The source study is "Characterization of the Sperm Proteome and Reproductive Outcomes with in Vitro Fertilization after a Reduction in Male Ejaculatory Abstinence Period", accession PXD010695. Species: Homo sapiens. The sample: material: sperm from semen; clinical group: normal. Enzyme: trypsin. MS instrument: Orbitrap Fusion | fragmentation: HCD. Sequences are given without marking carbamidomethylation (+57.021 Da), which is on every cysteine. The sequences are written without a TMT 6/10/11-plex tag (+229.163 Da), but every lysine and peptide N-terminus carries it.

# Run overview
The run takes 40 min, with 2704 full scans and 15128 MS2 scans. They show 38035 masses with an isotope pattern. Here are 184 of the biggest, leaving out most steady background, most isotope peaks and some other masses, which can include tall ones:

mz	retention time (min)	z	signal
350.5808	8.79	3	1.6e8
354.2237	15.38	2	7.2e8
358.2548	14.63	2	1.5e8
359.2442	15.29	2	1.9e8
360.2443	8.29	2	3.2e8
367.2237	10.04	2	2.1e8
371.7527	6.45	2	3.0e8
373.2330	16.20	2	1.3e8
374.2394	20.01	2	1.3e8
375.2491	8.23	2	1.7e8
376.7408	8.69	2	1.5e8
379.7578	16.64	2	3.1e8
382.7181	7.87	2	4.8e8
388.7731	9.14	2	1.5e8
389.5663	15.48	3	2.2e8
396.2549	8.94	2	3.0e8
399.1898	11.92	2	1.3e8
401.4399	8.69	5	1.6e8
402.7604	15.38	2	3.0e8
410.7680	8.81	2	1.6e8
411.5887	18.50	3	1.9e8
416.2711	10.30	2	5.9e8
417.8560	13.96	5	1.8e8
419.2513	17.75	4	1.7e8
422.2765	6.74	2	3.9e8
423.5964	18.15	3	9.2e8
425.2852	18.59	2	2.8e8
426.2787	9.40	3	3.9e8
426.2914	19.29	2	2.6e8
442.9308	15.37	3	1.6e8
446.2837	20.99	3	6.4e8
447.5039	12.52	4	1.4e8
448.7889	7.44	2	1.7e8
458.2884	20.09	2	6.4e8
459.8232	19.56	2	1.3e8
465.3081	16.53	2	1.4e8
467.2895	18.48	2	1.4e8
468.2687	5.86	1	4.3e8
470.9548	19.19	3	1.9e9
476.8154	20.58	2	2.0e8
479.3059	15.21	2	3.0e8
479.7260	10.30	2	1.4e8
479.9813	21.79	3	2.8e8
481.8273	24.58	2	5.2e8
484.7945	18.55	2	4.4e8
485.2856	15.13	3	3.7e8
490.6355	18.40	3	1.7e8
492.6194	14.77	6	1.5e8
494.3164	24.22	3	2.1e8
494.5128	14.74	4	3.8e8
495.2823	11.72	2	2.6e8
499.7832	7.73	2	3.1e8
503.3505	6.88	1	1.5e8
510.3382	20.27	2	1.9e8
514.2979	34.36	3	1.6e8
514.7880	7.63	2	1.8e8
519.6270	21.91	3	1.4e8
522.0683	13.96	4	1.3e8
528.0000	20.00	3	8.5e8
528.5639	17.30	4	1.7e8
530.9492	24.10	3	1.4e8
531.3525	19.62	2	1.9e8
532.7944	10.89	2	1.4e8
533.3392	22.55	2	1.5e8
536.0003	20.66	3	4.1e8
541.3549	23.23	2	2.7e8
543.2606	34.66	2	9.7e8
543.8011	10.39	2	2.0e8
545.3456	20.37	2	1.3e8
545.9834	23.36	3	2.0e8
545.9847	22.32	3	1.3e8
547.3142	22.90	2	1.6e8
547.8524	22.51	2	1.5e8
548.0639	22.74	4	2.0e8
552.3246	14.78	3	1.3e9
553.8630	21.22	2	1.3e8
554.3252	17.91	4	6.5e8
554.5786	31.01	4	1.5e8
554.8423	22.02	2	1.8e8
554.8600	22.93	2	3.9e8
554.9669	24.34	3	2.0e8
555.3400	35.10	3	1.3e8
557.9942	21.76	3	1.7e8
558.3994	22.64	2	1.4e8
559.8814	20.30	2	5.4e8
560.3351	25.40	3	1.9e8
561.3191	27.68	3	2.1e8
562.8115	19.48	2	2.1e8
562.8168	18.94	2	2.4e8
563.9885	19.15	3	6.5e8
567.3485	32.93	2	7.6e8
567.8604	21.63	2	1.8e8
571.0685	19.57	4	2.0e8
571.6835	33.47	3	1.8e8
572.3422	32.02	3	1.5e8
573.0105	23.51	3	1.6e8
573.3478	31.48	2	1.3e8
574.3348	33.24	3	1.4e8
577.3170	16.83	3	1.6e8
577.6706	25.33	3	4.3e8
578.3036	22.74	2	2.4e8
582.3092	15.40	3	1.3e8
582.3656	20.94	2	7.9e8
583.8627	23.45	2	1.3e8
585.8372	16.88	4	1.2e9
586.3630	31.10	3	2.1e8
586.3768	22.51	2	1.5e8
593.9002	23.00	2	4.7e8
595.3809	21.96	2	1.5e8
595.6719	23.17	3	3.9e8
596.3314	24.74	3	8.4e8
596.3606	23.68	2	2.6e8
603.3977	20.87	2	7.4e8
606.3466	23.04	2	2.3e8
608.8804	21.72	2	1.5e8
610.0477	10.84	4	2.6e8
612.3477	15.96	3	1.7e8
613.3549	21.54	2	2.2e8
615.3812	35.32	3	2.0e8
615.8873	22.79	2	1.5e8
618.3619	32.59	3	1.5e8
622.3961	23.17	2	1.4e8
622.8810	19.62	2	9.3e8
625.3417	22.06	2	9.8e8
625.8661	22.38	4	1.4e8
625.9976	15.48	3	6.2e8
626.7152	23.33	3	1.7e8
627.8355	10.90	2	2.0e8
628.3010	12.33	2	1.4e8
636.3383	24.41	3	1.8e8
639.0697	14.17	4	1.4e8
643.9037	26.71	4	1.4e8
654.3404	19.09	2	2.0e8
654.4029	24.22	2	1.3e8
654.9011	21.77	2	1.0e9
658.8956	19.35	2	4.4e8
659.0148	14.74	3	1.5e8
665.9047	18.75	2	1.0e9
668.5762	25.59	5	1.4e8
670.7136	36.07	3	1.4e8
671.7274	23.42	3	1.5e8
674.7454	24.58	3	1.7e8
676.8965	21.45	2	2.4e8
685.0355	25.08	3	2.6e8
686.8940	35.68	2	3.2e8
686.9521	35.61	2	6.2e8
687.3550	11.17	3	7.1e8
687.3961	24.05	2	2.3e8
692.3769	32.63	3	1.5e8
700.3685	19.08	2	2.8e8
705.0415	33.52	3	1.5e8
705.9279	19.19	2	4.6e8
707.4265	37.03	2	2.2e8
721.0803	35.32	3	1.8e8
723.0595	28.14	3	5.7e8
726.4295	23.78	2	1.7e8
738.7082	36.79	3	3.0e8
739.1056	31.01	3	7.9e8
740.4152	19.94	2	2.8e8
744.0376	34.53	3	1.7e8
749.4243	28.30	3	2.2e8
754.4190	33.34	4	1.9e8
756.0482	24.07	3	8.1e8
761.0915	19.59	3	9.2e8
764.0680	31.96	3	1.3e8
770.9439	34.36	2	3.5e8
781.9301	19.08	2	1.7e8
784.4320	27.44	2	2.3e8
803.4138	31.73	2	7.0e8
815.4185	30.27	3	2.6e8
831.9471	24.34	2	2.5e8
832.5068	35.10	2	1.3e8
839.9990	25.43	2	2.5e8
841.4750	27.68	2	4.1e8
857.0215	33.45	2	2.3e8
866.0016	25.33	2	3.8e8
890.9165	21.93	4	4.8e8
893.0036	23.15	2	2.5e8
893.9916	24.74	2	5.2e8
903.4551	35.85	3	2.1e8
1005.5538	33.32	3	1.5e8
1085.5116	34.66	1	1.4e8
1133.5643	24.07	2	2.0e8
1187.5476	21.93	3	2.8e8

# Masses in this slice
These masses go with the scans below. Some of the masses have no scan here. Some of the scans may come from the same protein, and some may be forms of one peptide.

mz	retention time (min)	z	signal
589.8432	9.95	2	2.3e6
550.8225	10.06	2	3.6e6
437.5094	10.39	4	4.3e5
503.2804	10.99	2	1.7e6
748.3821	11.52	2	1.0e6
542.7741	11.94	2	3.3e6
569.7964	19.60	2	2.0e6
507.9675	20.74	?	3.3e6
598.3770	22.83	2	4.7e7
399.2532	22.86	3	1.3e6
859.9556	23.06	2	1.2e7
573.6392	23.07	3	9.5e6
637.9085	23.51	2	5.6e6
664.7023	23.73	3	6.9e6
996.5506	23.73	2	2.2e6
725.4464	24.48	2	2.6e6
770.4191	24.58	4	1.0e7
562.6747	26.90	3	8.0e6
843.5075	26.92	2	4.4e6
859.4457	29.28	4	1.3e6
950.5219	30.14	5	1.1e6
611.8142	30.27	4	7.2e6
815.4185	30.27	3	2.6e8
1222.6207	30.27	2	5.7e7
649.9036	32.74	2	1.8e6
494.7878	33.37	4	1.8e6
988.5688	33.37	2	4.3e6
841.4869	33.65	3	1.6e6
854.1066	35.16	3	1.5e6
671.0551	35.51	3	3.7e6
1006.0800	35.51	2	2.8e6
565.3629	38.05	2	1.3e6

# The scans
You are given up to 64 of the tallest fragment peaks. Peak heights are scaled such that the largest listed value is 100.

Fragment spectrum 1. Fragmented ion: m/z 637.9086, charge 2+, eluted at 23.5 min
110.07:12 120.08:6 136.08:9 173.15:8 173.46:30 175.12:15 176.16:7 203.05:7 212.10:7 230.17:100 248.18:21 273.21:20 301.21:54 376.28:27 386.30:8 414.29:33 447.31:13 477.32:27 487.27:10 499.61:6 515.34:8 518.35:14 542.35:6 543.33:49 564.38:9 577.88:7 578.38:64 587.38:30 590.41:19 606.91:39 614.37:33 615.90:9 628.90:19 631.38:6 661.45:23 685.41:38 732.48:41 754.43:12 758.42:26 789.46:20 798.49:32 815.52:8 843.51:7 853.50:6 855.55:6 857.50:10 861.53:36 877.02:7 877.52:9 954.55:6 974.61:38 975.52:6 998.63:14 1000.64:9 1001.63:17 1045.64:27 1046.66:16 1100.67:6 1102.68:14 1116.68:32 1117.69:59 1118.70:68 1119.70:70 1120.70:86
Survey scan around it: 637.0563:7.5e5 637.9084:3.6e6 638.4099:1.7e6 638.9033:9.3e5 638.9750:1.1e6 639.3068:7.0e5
Rank 1: ALEAALKT
P(correct): 0.99
Assignments: 230.17 = cleaved tag; 578.38 = b7^2; 301.21 = b1; 543.33 = b3; 732.48 = y5; 974.61 = y7; 685.41 = b5; 861.53 = y6; 614.37 = b4; 414.29 = b2; 798.49 = b6; 477.32 = y2; 661.45 = y4; 273.21 = a1; 628.90 = parent-18^2; 590.41 = y3; 386.30 = a2; 515.34 = a3; 843.51 = y6-18

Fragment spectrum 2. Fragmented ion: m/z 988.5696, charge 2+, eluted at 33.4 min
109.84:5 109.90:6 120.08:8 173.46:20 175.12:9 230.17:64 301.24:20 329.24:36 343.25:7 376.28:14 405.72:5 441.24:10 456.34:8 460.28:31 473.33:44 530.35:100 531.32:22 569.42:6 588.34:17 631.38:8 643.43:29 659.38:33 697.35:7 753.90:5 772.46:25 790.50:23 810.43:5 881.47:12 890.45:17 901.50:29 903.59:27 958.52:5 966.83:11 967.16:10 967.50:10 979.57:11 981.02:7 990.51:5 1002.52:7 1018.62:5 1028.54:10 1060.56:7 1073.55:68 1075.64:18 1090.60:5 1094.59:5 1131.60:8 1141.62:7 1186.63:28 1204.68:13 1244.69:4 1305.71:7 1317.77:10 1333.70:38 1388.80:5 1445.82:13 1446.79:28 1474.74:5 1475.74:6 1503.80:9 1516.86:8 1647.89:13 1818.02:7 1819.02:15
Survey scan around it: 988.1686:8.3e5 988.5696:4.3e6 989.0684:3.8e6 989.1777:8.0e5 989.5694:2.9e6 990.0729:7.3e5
Rank 1: VMAGALEGDIFIGPK
P(correct): 0.60
Competing matches: VMAGALEGDLFIGPK, probability 0.35
I/L variants: identical fragment masses.
Assignments (top candidate): 530.35 = y3; 1073.55 = b9; 230.17 = cleaved tag; 473.33 = y2; 1333.70 = b11; 329.24 = b1; 659.38 = b5; 460.28 = b2; 901.50 = b7; 643.43 = y4; 1186.63 = b10; 1446.79 = b12; 903.59 = y6; 772.46 = b6; 790.50 = y5; 531.32 = b3; 301.24 = a1; 1075.64 = y8; 588.34 = b4; 376.28 = y1; 1445.82 = y12; 1204.68 = y9; 1647.89 = y14; 979.57 = parent-18^2; 1317.77 = y10; 1503.80 = b13; 1516.86 = y13; 120.08 = immonium F; 631.38 = a5; 1305.71 = a11; 1018.62 = y7; 1388.80 = y11; 958.52 = b8

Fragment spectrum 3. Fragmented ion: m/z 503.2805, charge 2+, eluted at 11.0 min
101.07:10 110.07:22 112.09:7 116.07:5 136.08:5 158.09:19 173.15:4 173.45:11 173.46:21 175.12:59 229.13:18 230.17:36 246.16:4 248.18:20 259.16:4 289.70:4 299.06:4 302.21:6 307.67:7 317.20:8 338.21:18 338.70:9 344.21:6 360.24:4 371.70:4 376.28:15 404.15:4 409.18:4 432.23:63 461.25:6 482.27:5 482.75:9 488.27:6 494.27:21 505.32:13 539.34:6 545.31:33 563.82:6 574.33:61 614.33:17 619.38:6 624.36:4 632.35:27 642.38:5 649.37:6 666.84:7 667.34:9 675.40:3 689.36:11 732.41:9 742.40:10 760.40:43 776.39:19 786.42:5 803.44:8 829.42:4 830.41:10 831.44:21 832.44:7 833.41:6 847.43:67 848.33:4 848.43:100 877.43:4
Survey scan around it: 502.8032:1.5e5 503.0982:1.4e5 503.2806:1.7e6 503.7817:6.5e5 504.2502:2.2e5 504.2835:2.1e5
Rank 1: SDLSQAR
P(correct): 0.99
Assignments: 432.23 = b2; 574.33 = y5; 175.12 = y1; 760.40 = b5; 230.17 = cleaved tag; 545.31 = b3; 632.35 = b4; 831.44 = b6; 494.27 = parent-18^2; 158.09 = y1-17; 229.13 = y2-17; 614.33 = b4-18; 689.36 = y6; 101.07 = immonium Q; 742.40 = b5-18; 732.41 = a5; 803.44 = a6; 317.20 = b1; 112.09 = immonium R-17; 461.25 = y4; 246.16 = y2

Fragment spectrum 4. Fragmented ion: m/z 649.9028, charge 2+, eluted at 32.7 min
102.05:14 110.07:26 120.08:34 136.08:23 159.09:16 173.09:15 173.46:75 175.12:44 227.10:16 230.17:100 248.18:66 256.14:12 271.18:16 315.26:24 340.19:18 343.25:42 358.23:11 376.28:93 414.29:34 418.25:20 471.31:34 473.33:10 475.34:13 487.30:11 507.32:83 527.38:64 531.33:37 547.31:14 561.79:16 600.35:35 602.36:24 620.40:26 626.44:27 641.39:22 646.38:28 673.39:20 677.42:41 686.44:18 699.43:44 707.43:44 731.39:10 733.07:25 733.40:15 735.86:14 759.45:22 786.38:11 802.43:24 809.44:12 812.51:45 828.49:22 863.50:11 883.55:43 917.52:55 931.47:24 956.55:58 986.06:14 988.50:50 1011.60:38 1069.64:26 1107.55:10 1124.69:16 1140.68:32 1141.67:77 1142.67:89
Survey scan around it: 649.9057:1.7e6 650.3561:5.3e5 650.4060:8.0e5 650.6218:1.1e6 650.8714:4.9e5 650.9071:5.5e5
Rank 1: LQEVLAQLR
P(correct): 0.99
Assignments: 230.17 = cleaved tag; 956.55 = y8; 812.51 = b5; 175.12 = y1; 699.43 = b4; 883.55 = b6; 343.25 = b1; 1011.60 = b7; 600.35 = b3; 471.31 = b2; 315.26 = a1; 641.39 = parent-17^2; 828.49 = y7; 271.18 = y2-17; 1124.69 = b8; 102.05 = immonium E; 487.30 = y4

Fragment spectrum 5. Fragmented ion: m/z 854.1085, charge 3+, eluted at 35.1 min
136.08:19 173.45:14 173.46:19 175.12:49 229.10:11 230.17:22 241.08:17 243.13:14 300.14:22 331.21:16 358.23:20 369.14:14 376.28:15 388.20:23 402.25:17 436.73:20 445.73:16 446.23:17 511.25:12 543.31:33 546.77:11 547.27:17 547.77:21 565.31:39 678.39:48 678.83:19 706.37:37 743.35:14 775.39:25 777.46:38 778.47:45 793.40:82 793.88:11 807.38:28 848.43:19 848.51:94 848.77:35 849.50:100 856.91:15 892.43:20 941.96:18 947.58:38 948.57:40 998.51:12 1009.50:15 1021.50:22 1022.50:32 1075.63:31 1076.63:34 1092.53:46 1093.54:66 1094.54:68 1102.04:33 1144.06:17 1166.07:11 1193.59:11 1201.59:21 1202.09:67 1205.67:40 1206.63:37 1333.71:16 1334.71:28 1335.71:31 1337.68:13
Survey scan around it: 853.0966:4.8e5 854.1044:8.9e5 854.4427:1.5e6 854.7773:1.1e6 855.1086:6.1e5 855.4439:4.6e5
Rank 1: QGQYSPMAIEEQVAVIYAGVR with a sodium ion in place of a proton (+21.982 Da); the site is not settled
P(correct): 0.90
Assignments: 849.50 = y8 isotope; 848.51 = y8; 793.40 = b5; 1093.54 = y20-17^2; 175.12 = y1; 678.39 = y6; 1092.53 = b8; 565.31 = y5; 777.46 = y7; 706.37 = b4; 848.77 = parent-17^3 isotope; 1076.63 = y10 isotope; 543.31 = b3; 1102.04 = y20^2; 1075.63 = y10; 775.39 = b5-18; 1021.50 = b7; 300.14 = PMA internal; 230.17 = cleaved tag; 358.23 = b1; 136.08 = immonium Y; 848.43 = parent-17^3; 402.25 = y4; 331.21 = y3; 1009.50 = y18^2; 1337.68 = y12-18; 229.10 = PM internal

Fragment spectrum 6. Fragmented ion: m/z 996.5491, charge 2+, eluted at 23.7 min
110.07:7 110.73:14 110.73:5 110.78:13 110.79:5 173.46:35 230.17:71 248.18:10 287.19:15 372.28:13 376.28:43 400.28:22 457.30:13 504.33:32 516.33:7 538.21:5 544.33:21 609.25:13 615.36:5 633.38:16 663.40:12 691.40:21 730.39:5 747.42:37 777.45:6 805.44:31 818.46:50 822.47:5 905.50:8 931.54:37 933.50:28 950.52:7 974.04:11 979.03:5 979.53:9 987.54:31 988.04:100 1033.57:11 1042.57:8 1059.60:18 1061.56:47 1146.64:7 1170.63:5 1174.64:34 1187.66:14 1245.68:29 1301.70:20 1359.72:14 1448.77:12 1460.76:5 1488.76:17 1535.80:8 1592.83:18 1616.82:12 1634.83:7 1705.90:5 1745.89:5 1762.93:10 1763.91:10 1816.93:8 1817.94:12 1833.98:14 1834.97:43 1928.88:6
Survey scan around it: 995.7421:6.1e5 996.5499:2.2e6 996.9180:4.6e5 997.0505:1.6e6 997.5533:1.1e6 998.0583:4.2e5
Rank 1: GLGSFNQQLANEQK
P(correct): 0.99
Assignments: 988.04 = parent-17^2; 230.17 = cleaved tag; 818.46 = y5; 1061.56 = b8; 376.28 = y1; 747.42 = y4; 931.54 = y6; 1174.64 = b9; 504.33 = y2; 805.44 = b6; 987.54 = parent-18^2; 1245.68 = b10; 933.50 = b7; 400.28 = b2; 691.40 = b5; 544.33 = b4; 1301.70 = y9; 1592.83 = y12; 1059.60 = y7; 1488.76 = b12; 633.38 = y3; 287.19 = b1; 1359.72 = b11; 1187.66 = y8; 457.30 = b3; 372.28 = a2; 1448.77 = y10; 663.40 = a5; 1616.82 = b13; 1033.57 = a8; 905.50 = a7; 1535.80 = y11; 1042.57 = y7-17; 516.33 = a4; 1146.64 = a9; 777.45 = a6; 615.36 = y3-18; 1170.63 = y8-17; 1705.90 = y13; 730.39 = y4-17; 1460.76 = a12

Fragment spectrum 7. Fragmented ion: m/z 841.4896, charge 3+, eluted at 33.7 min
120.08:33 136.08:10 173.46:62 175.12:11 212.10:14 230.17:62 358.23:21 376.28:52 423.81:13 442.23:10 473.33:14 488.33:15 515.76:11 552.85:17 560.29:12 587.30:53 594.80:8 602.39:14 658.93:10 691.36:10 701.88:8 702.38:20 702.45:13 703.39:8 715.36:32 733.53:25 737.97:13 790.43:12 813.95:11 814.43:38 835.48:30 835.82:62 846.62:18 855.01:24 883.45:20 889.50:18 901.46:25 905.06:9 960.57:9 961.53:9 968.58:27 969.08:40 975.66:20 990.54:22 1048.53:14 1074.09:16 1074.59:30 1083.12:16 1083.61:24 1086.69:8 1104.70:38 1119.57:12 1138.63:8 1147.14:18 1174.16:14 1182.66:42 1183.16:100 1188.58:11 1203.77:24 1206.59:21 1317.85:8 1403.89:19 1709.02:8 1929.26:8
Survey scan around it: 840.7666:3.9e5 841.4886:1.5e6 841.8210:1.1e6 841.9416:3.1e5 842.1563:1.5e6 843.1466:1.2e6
Rank 1: QNDQVSFASLVEELKK
P(correct): 0.99
Assignments: 835.82 = parent-17^3; 230.17 = cleaved tag; 587.30 = b3; 376.28 = y1; 969.08 = y13^2 isotope; 1104.70 = y5; 814.43 = b5; 120.08 = immonium F; 715.36 = b4; 835.48 = parent-18^3; 1074.59 = y15-17^2; 968.58 = y13^2; 733.53 = y2; 901.46 = b6; 1083.61 = y15^2 isotope; 855.01 = y11^2; 1203.77 = y6; 1206.59 = b9; 358.23 = b1; 975.66 = y4; 883.45 = b6-18; 1403.89 = y8; 846.62 = y3; 552.85 = y5^2; 1074.09 = b15^2; 1083.12 = y15^2; 488.33 = y4^2; 602.39 = y6^2; 1048.53 = b7; 423.81 = y3^2; 737.97 = y9^2; 702.45 = y8^2; 1119.57 = b8; 1188.58 = b9-18; 658.93 = y7^2; 1086.69 = y5-18; 1709.02 = y11

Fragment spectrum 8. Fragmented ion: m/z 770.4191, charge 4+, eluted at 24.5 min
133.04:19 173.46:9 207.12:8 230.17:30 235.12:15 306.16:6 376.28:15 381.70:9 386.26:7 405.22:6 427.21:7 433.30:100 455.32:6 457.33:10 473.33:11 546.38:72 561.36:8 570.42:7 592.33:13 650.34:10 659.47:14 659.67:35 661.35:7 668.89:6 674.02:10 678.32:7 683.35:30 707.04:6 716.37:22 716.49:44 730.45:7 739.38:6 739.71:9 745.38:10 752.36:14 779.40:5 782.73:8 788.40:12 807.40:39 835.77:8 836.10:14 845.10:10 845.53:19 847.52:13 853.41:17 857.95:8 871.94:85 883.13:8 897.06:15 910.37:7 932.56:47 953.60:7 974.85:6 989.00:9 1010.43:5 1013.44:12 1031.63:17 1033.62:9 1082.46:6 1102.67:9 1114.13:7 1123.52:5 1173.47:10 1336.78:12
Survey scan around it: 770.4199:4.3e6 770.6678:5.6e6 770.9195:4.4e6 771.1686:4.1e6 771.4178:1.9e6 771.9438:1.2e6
Rank 1: FTNCTCCIVKPHAVSEGLLGK
P(correct): 0.99
Assignments: 433.30 = y2; 871.94 = b10^2; 546.38 = y3; 932.56 = y7; 716.49 = y5; 807.40 = b17^3; 659.67 = b12^3; 683.35 = b13^3; 230.17 = cleaved tag; 716.37 = b14^3; 845.53 = y6; 133.04 = immonium C(cam); 853.41 = b5; 1031.63 = y8; 235.12 = PH internal; 376.28 = y1; 897.06 = y13^2; 659.47 = y4; 752.36 = b4; 592.33 = b3; 847.52 = y12^2; 788.40 = b16^3; 1336.78 = y11; 1013.44 = b6; 845.10 = b18^3; 745.38 = b15^3; 1173.47 = b7; 457.33 = VK internal; 1102.67 = y9; 989.00 = b12^2; 1033.62 = y15^2; 207.12 = PH-28 internal; 730.45 = CIVK internal; 953.60 = y14^2; 570.42 = IVK internal; 306.16 = PHA internal; 405.22 = PHAV internal; 455.32 = KP internal; 668.89 = y11^2

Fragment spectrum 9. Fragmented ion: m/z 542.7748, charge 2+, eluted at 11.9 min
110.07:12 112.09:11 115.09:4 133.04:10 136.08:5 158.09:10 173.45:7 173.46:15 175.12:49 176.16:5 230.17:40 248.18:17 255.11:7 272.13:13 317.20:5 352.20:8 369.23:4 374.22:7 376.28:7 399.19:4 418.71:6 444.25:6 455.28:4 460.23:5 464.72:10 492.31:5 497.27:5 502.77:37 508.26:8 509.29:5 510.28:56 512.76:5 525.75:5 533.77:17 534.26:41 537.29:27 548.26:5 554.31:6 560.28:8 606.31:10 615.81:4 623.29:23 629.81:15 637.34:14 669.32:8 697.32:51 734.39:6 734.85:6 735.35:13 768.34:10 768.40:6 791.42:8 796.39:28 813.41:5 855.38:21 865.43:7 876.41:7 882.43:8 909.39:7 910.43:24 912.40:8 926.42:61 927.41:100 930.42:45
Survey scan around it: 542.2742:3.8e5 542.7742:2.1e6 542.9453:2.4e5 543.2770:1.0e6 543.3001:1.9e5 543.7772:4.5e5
Rank 1: SGYCVNR
P(correct): 0.99
Assignments: 697.32 = b4; 175.12 = y1; 534.26 = parent-17^2; 230.17 = cleaved tag; 796.39 = b5; 537.29 = b3; 910.43 = b6; 533.77 = parent-18^2; 272.13 = y2-17; 112.09 = immonium R-17; 768.34 = y6; 133.04 = immonium C(cam); 158.09 = y1-17; 882.43 = a6; 669.32 = a4; 374.22 = b2; 317.20 = b1; 136.08 = immonium Y; 548.26 = y4; 509.29 = a3
Another precursor seems to contribute: YDDGRGPPGNPPR [z=3] - 369.23 = y3; 508.26 = b2; 623.29 = b3; 637.34 = y6; 734.39 = y7; 791.42 = y8

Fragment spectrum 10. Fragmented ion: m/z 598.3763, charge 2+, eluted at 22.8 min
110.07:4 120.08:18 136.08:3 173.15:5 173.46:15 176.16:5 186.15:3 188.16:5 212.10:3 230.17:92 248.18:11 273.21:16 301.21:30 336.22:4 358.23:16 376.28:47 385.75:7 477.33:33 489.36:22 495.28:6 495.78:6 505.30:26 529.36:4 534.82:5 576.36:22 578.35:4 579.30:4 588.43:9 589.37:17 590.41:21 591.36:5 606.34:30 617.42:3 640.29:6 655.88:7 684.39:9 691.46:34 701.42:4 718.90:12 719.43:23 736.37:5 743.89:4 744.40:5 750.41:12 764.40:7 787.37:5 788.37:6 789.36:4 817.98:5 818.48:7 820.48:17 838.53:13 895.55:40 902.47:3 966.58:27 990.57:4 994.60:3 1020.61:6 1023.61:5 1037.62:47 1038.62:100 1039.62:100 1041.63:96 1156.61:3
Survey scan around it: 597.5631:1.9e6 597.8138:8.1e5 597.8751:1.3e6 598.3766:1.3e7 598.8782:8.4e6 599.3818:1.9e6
Rank 1: AGFTITK
P(correct): 0.99
Assignments: 230.17 = cleaved tag; 376.28 = y1; 895.55 = y6; 691.46 = y4; 477.33 = y2; 606.34 = b4; 301.21 = b1; 505.30 = b3; 719.43 = b5; 590.41 = y3; 120.08 = immonium F; 589.37 = parent-18^2; 820.48 = b6; 273.21 = a1; 358.23 = b2; 838.53 = y5; 701.42 = b5-18; 578.35 = a4

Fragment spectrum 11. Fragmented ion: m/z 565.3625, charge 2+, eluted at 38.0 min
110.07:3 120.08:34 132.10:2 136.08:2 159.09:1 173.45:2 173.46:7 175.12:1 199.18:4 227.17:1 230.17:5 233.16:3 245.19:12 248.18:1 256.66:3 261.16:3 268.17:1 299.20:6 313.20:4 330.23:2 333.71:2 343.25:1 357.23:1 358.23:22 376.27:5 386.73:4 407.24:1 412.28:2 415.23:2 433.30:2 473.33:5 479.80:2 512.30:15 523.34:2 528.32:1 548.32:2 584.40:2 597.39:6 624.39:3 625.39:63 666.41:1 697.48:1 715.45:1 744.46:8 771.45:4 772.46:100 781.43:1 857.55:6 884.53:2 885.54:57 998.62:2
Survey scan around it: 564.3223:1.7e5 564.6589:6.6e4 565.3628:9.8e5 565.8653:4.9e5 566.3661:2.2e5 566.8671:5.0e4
Rank 1: QPGIFLIL
P(correct): 0.99
Assignments: 772.46 = b5; 625.39 = b4; 885.54 = b6; 120.08 = immonium F; 358.23 = b1; 512.30 = b3; 245.19 = y2; 744.46 = a5; 597.39 = a4; 857.55 = a6; 230.17 = cleaved tag; 233.16 = IF-28 internal; 261.16 = IF internal; 132.10 = y1; 330.23 = a1; 415.23 = PGIF internal; 998.62 = b7; 227.17 = y2-18; 268.17 = PGI internal; 528.32 = PGIFL internal

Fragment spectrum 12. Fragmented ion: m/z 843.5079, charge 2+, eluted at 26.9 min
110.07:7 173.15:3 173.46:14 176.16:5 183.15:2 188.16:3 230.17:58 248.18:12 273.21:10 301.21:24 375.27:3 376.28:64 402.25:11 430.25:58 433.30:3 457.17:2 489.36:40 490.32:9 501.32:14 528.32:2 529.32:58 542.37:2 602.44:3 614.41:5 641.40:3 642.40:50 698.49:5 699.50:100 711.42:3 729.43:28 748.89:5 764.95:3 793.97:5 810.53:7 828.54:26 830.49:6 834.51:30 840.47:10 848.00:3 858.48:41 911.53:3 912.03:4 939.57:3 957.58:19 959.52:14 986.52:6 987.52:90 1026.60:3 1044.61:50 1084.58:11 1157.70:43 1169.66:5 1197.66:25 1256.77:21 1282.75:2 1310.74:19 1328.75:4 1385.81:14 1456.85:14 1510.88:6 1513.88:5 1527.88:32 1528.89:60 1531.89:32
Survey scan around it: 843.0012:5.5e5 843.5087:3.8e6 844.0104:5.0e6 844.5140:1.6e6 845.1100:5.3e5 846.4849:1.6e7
Rank 1: AEVLSEEPILK
P(correct): 0.99
Assignments: 699.50 = y4; 987.52 = b7; 376.28 = y1; 430.25 = b2; 529.32 = b3; 230.17 = cleaved tag; 642.40 = b4; 1044.61 = y7; 1157.70 = y8; 858.48 = b6; 489.36 = y2; 834.51 = parent-18^2; 729.43 = b5; 828.54 = y5; 1197.66 = b9; 301.21 = b1; 1256.77 = y9; 1310.74 = b10; 957.58 = y6; 501.32 = a3; 959.52 = a7; 1385.81 = y10; 402.25 = a2; 1084.58 = b8; 840.47 = b6-18; 273.21 = a1; 810.53 = y5-18; 830.49 = a6; 1169.66 = a9; 614.41 = a4; 939.57 = y6-18; 602.44 = y3; 1026.60 = y7-18; 711.42 = b5-18; 1282.75 = a10

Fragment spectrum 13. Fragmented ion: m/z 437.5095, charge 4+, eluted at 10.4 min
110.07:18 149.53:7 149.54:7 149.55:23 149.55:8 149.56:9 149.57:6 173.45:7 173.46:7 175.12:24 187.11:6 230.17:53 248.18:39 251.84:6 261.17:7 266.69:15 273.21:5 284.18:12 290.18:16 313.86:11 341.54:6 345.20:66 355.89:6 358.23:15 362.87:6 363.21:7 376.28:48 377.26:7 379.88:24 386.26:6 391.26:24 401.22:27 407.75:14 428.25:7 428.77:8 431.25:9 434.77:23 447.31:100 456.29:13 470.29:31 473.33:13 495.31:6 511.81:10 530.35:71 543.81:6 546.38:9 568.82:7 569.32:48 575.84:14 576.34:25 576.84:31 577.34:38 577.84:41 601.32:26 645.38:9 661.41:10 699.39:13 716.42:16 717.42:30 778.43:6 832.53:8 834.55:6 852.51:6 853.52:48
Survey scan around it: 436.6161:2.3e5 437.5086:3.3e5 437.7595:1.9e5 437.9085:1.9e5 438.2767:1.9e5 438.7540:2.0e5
Rank 1: KGHSAM(ox)DVAK
P(correct): 0.99
Assignments: 447.31 = y2; 230.17 = cleaved tag; 376.28 = y1; 470.29 = b5^2; 401.22 = b7^3; 601.32 = b7^2; 391.26 = b3^2; 434.77 = b4^2; 110.07 = immonium H; 290.18 = b4^3; 313.86 = b5^3; 661.41 = y4; 546.38 = y3; 363.21 = b6^3 isotope; 261.17 = b3^3; 362.87 = b6^3; 543.81 = b6^2

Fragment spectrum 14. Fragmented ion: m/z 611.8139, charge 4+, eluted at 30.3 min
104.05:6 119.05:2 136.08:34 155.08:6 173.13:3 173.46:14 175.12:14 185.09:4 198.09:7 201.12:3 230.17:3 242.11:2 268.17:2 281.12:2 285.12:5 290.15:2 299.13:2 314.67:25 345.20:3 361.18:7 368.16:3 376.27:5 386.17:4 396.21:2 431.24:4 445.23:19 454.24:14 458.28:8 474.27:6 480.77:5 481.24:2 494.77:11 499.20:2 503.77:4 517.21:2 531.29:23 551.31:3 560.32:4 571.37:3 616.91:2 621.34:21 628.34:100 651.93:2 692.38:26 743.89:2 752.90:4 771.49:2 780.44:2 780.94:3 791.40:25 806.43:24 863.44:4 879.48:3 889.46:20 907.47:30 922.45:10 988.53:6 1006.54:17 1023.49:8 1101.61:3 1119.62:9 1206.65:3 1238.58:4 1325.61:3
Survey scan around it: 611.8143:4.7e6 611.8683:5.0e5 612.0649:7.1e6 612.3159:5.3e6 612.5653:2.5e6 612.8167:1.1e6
Rank 1: DLYANTVLSGGTTMYPGIADR
P(correct): 0.99
Assignments: 628.34 = y6; 136.08 = immonium Y; 907.47 = b6; 692.38 = b4; 314.67 = y6^2; 791.40 = y7; 806.43 = b5; 531.29 = y5; 621.34 = b3; 889.46 = b6-18; 1006.54 = b7; 175.12 = y1; 922.45 = y8; 1119.62 = b8; 1023.49 = y9; 458.28 = b2; 361.18 = y3; 155.08 = PG internal; 474.27 = y4; 104.05 = immonium M; 988.53 = b7-18; 1238.58 = y12; 201.12 = TV internal; 879.48 = a6; 1325.61 = y13; 345.20 = b1; 1206.65 = b9; 1101.61 = b8-18; 230.17 = cleaved tag; 173.13 = TV-28 internal; 396.21 = y7^2; 290.15 = y2; 268.17 = PGI internal

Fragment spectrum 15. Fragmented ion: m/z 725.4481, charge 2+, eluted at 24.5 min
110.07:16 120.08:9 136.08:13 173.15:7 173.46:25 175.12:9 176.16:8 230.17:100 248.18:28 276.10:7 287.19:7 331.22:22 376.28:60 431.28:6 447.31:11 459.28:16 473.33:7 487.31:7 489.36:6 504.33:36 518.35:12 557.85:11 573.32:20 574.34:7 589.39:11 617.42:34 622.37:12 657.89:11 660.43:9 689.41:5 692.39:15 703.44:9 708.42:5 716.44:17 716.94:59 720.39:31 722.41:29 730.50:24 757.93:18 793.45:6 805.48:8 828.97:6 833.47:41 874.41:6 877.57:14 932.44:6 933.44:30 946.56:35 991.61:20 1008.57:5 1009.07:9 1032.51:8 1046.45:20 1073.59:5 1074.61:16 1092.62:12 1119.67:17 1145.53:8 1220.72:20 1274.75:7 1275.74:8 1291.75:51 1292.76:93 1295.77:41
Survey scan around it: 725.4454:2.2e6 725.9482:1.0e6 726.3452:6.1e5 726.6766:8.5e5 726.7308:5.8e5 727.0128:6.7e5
Rank 1: TQNFLIQK
P(correct): 0.99
Assignments: 230.17 = cleaved tag; 376.28 = y1; 716.94 = parent-17^2; 833.47 = b5; 504.33 = y2; 946.56 = b6; 617.42 = y3; 720.39 = b4; 730.50 = y4; 331.22 = b1; 573.32 = b3; 991.61 = y6; 716.44 = parent-18^2; 1119.67 = y7; 459.28 = b2; 1074.61 = b7; 692.39 = a4; 877.57 = y5; 120.08 = immonium F; 805.48 = a5; 487.31 = y2-17; 431.28 = a2

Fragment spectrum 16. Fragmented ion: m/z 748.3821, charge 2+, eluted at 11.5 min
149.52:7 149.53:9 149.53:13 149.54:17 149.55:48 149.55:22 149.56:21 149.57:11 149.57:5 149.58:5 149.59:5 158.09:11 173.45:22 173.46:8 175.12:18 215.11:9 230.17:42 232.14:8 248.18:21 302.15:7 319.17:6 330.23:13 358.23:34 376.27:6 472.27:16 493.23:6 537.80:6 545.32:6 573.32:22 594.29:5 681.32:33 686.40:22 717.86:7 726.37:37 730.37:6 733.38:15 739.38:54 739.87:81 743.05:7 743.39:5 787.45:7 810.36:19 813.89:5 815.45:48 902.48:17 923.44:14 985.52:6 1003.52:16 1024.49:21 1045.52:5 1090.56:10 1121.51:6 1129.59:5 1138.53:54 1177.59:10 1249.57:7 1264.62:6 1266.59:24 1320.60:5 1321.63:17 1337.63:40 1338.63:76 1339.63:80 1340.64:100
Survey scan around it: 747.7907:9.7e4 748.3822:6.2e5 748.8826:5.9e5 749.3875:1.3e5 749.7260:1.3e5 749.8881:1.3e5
Rank 1: QNTLESTSSSGR
P(correct): 0.99
Assignments: 739.87 = parent-17^2; 739.38 = parent-18^2; 1138.53 = y11; 815.45 = b5; 230.17 = cleaved tag; 358.23 = b1; 681.32 = y7; 573.32 = b3; 686.40 = b4; 1024.49 = y10; 810.36 = y8; 175.12 = y1; 1321.63 = b11; 902.48 = b6; 472.27 = b2; 1003.52 = b7; 923.44 = y9; 330.23 = a1; 158.09 = y1-17; 1090.56 = b8; 1177.59 = b9; 215.11 = y2-17; 232.14 = y2; 787.45 = a5; 302.15 = y3-17; 985.52 = b7-18; 319.17 = y3; 1264.62 = b10; 1121.51 = y11-17; 545.32 = a3; 493.23 = y5; 594.29 = y6

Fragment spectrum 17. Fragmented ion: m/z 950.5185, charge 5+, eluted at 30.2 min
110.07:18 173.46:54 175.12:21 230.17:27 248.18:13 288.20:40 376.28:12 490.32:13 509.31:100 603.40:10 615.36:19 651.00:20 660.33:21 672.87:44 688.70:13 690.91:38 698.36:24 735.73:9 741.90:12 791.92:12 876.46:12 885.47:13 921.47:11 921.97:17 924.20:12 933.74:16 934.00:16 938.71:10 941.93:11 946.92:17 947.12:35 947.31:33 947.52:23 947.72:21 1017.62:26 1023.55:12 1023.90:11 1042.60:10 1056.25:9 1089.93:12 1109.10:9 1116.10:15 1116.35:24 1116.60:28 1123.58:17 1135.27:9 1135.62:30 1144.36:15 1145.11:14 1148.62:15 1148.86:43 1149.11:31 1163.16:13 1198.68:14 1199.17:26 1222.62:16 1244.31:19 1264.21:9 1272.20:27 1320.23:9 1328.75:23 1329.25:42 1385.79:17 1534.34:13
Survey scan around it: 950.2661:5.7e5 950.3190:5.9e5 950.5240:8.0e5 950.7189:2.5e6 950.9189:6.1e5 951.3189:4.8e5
Rank 1: AIMKDPDDHTVCHLLFANQTEKDILLRPELEELR at M+1
P(correct): 0.90
Assignments: 509.31 = b5^2; 672.87 = b8^2; 1329.25 = y20^2 isotope; 288.20 = y2; 690.91 = y11^2; 947.12 = parent-17^5 isotope; 947.31 = parent-17^5 2nd isotope; 1272.20 = y19^2; 230.17 = cleaved tag; 1199.17 = y18^2 isotope; 1017.62 = b5; 947.52 = parent-17^5 3rd isotope; 1328.75 = y20^2; 175.12 = y1; 660.33 = b13^3; 615.36 = b7^2; 1244.31 = y29^3; 110.07 = immonium H; 946.92 = parent-17^5; 921.97 = b12^2 isotope; 1198.68 = y18^2; 1163.16 = y17^2; 885.47 = y7; 1023.55 = y8-18; 791.92 = b10^2; 921.47 = b12^2; 1320.23 = y20-17^2; 1135.27 = y26^3; 735.73 = b15^3

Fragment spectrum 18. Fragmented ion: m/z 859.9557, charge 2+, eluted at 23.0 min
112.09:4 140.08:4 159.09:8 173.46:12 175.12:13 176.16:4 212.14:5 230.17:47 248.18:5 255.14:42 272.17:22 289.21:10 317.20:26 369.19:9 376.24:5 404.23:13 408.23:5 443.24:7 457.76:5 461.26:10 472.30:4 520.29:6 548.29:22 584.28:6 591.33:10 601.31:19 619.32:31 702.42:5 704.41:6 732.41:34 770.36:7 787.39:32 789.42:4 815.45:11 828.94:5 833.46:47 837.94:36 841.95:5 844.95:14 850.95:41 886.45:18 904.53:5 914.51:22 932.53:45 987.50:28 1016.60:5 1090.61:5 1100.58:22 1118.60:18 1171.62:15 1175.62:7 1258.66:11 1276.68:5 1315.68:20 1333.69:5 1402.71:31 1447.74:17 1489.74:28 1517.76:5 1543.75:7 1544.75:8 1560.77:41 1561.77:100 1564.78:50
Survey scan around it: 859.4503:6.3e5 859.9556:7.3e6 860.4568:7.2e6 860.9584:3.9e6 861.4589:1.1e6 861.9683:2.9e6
Rank 1: SSGSALTVWGTGNPR
P(correct): 0.99
Assignments: 230.17 = cleaved tag; 833.46 = b7; 932.53 = b8; 255.14 = y2-17; 850.95 = parent-18^2; 732.41 = b6; 787.39 = y7; 1402.71 = y14; 619.32 = b5; 987.50 = y9; 317.20 = b1; 914.51 = b8-18; 548.29 = b4; 1100.58 = y10; 272.17 = y2; 1315.68 = y13; 601.31 = y6; 1118.60 = b9; 886.45 = y8; 1447.74 = b13; 1171.62 = y11; 404.23 = b2; 175.12 = y1; 815.45 = b7-18; 1258.66 = y12; 591.33 = a5; 289.21 = a1; 461.26 = b3; 369.19 = y3-17; 159.09 = immonium W; 770.36 = y7-17; 443.24 = y4; 1175.62 = b10; 520.29 = a4; 704.41 = a6; 584.28 = y6-17; 904.53 = a8; 1276.68 = b11; 1090.61 = a9; 1333.69 = b12; 376.24 = a2; 112.09 = immonium R-17

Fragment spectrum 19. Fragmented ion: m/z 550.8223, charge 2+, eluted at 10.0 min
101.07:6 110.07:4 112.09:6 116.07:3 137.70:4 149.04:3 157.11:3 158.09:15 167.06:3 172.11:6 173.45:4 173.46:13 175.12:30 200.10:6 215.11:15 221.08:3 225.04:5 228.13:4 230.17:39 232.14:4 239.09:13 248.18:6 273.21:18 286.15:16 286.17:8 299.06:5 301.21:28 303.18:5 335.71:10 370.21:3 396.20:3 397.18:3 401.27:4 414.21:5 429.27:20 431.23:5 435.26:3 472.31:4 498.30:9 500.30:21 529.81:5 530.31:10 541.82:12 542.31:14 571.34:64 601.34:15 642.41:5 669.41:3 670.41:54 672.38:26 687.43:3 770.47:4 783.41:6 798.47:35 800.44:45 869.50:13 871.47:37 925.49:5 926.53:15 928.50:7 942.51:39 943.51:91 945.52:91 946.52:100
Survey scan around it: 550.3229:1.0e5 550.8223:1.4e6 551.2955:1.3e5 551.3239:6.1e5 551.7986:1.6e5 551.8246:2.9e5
Rank 1: AQAAVQAGR
P(correct): 0.99
Assignments: 571.34 = b4; 670.41 = b5; 800.44 = y8; 230.17 = cleaved tag; 798.47 = b6; 175.12 = y1; 301.21 = b1; 672.38 = y7; 500.30 = b3; 429.27 = b2; 273.21 = a1; 286.15 = y3-17; 601.34 = y6; 215.11 = y2-17; 158.09 = y1-17; 926.53 = b8; 542.31 = parent-17^2; 869.50 = b7; 541.82 = parent-18^2; 530.31 = y5; 112.09 = immonium R-17; 101.07 = immonium Q; 783.41 = y8-17; 200.10 = QA internal; 172.11 = QA-28 internal; 414.21 = y4-17; 303.18 = y3; 431.23 = y4; 642.41 = a5; 401.27 = a2; 770.47 = a6; 232.14 = y2; 472.31 = a3; 228.13 = VQ internal; 370.21 = QAAV internal; 157.11 = y1-18

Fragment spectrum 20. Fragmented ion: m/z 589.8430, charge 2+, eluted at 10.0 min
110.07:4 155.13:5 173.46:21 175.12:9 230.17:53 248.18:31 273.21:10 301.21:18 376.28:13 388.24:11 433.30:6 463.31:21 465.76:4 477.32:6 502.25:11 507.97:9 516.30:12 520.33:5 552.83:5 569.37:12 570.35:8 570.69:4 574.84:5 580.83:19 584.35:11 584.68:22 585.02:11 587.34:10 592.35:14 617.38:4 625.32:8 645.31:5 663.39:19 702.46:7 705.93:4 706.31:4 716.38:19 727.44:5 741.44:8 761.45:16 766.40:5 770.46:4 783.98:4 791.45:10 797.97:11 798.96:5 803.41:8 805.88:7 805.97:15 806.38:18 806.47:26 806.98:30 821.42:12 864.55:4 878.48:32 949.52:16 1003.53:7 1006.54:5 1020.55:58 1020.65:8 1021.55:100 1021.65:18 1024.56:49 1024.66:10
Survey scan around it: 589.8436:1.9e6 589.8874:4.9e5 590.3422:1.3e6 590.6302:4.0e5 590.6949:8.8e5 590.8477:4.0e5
Rank 1: ASQAESK
P(correct): 0.99
Assignments: 230.17 = cleaved tag; 878.48 = y6; 463.31 = y2; 716.38 = b5; 663.39 = y4; 580.83 = parent-18^2; 301.21 = b1; 592.35 = y3; 376.28 = y1; 516.30 = b3; 388.24 = b2; 273.21 = a1; 791.45 = y5; 587.34 = b4; 803.41 = b6

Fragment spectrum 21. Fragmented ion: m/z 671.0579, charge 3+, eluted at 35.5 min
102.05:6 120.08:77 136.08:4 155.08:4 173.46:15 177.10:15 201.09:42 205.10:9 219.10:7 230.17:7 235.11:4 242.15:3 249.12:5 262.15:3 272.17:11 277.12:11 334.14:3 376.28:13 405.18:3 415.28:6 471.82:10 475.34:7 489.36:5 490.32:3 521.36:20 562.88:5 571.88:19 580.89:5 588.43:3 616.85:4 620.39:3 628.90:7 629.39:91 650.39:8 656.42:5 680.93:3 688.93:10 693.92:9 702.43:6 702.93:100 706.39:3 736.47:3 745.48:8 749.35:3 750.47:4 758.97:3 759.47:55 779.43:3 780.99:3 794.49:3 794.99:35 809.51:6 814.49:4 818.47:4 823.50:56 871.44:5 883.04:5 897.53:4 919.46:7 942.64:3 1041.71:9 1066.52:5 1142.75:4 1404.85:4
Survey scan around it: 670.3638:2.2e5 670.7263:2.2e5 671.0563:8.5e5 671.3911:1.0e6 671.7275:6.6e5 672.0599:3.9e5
Rank 1: LKEIVTN(deam)FLAGFEA
P(correct): 0.98
Assignments: 702.93 = b8^2; 629.39 = b7^2; 120.08 = immonium F; 823.50 = b11^2; 759.47 = b9^2; 201.09 = y2-18; 794.99 = b10^2; 521.36 = b5^2; 571.88 = b6^2; 177.10 = GF-28 internal; 277.12 = FE internal; 471.82 = b4^2; 1041.71 = b5; 205.10 = GF internal; 693.92 = b8-18^2; 230.17 = cleaved tag; 219.10 = y2; 415.28 = b3^2; 102.05 = immonium E; 562.88 = b6-18^2; 249.12 = FE-28 internal; 1142.75 = b6; 814.49 = b11-18^2; 750.47 = b9-18^2; 1404.85 = b8; 334.14 = GFE internal; 242.15 = LAG internal; 620.39 = b7-18^2; 942.64 = b4; 405.18 = y4-18

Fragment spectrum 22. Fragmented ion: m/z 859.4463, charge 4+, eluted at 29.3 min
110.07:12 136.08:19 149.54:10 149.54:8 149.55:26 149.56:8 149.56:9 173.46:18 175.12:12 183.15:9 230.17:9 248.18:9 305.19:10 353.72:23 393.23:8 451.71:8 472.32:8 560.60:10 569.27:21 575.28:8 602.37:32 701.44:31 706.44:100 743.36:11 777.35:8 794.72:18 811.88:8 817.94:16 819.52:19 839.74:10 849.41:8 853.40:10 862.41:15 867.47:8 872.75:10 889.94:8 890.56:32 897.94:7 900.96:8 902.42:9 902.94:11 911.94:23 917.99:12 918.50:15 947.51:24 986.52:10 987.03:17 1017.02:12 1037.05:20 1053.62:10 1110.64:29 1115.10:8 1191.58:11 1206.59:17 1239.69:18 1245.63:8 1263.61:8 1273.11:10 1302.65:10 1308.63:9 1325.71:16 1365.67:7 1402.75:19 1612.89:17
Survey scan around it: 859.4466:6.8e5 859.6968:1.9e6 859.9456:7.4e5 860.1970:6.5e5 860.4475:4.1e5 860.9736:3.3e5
Rank 1: no peptide assigned

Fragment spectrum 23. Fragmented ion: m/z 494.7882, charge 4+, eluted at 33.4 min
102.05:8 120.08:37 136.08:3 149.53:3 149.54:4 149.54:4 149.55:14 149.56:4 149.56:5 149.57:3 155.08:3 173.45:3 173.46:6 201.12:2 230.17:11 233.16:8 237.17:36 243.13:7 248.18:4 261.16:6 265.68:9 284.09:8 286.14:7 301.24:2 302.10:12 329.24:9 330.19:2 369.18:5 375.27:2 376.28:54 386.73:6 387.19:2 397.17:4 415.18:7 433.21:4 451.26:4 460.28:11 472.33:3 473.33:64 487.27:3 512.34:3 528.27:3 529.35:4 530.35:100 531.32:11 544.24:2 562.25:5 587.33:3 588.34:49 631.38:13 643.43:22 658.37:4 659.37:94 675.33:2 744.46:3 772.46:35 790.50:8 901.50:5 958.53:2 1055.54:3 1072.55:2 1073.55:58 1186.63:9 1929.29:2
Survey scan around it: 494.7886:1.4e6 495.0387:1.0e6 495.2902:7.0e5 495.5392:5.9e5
Rank 1: VMAGALEGDIFIGPK
P(correct): 0.60
Competing matches: VMAGALEGDLFIGPK, probability 0.35
I/L variants: identical fragment masses.
Assignments (top candidate): 530.35 = y3; 659.37 = b5; 473.33 = y2; 1073.55 = b9; 376.28 = y1; 588.34 = b4; 120.08 = immonium F; 237.17 = y2^2; 772.46 = b6; 643.43 = y4; 631.38 = a5; 302.10 = EGD internal; 531.32 = b3; 230.17 = cleaved tag; 460.28 = b2; 265.68 = y3^2; 329.24 = b1; 1186.63 = b10; 790.50 = y5; 284.09 = EGD-18 internal; 233.16 = IF-28 internal; 102.05 = immonium E; 243.13 = LE internal; 415.18 = LEGD internal; 286.14 = GDI internal; 261.16 = IF internal; 901.50 = b7; 433.21 = GDIF internal; 744.46 = a6; 155.08 = GP internal; 1055.54 = b9-18; 512.34 = y3-18; 301.24 = a1; 958.53 = b8

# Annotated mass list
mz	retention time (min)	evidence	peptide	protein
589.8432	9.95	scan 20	ASQAESK	YWHAZ
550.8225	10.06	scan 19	AQAAVQAGR	RIBC1
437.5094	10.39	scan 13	KGHSAM(ox)DVAK	ANKEF1
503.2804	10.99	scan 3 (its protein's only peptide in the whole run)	SDLSQAR	RAB25 (rests on one peptide)
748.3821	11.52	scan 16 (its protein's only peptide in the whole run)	QNTLESTSSSGR	LRRD1 (rests on one peptide)
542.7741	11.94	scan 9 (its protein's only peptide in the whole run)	SGYCVNR	SNUPN (rests on one peptide)
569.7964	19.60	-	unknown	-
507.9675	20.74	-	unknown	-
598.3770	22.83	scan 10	AGFTITK	NME7
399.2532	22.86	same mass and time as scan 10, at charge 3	AGFTITK	NME7
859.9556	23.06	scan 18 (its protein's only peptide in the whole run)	SSGSALTVWGTGNPR	GFUS (rests on one peptide)
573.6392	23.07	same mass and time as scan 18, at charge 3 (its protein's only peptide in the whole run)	SSGSALTVWGTGNPR	GFUS (rests on one peptide)
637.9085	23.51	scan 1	ALEAALKT	ANKEF1
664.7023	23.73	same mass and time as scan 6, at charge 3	GLGSFNQQLANEQK	RIBC1
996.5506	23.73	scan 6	GLGSFNQQLANEQK	RIBC1
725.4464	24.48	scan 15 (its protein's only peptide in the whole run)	TQNFLIQK	BCL10 (rests on one peptide)
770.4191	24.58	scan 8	FTNCTCCIVKPHAVSEGLLGK	NME7
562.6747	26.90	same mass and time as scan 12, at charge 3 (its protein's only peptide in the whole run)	AEVLSEEPILK	BZW1 (rests on one peptide)
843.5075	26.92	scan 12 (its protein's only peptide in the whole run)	AEVLSEEPILK	BZW1 (rests on one peptide)
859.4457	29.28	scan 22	unknown	-
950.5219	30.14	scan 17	AIMKDPDDHTVCHLLFANQTEKDILLRPELEELR at M+1	CYB5R3
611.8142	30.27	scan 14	DLYANTVLSGGTTMYPGIADR	ACTG1 (or a close relative)
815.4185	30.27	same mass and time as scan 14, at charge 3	DLYANTVLSGGTTMYPGIADR	ACTG1 (or a close relative)
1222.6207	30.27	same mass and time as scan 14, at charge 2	DLYANTVLSGGTTMYPGIADR	ACTG1 (or a close relative)
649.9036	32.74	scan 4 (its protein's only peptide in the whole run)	LQEVLAQLR	RIMBP3 (or a close relative) (rests on one peptide)
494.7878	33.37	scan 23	VMAGALEGDIFIGPK (I or L uncertain)	ACTR1A (or a close relative)
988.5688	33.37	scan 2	VMAGALEGDIFIGPK (I or L uncertain)	ACTR1A (or a close relative)
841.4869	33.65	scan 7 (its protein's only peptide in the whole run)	QNDQVSFASLVEELKK	KTN1 (rests on one peptide)
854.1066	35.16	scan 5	QGQYSPMAIEEQVAVIYAGVR + a sodium ion in place of a proton (+21.982 Da) (site open)	ATP5F1A
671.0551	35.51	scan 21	LKEIVTN(deam)FLAGFEA	ATP5F1A
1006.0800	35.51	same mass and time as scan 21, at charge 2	LKEIVTN(deam)FLAGFEA	ATP5F1A
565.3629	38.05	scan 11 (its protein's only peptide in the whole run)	QPGIFLIL	P3R3URF (rests on one peptide)

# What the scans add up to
- Scans 1 and 13: 2 peptides of Ankyrin repeat and EF-hand domain-containing protein 1 (ANKEF1, Q9NU02). These scans cover residues 623-632 and 769-776 of its 776 residues.
- Scans 5 and 21: 2 peptides of ATP synthase F(1) complex subunit alpha, mitochondrial (ATP5F1A, P25705). These scans cover residues 473-493 and 540-553 of its 553 residues.
- Scans 6 and 19: 2 peptides of RIB43A-like with coiled-coils protein 1 (RIBC1, Q8N443). These scans cover residues 220-228 and 338-351 of its 379 residues.
- Scans 8 and 10: 2 peptides of Nucleoside diphosphate kinase homolog 7 (NME7, Q9Y5B8). These scans cover residues 116-122 and 236-256 of its 376 residues.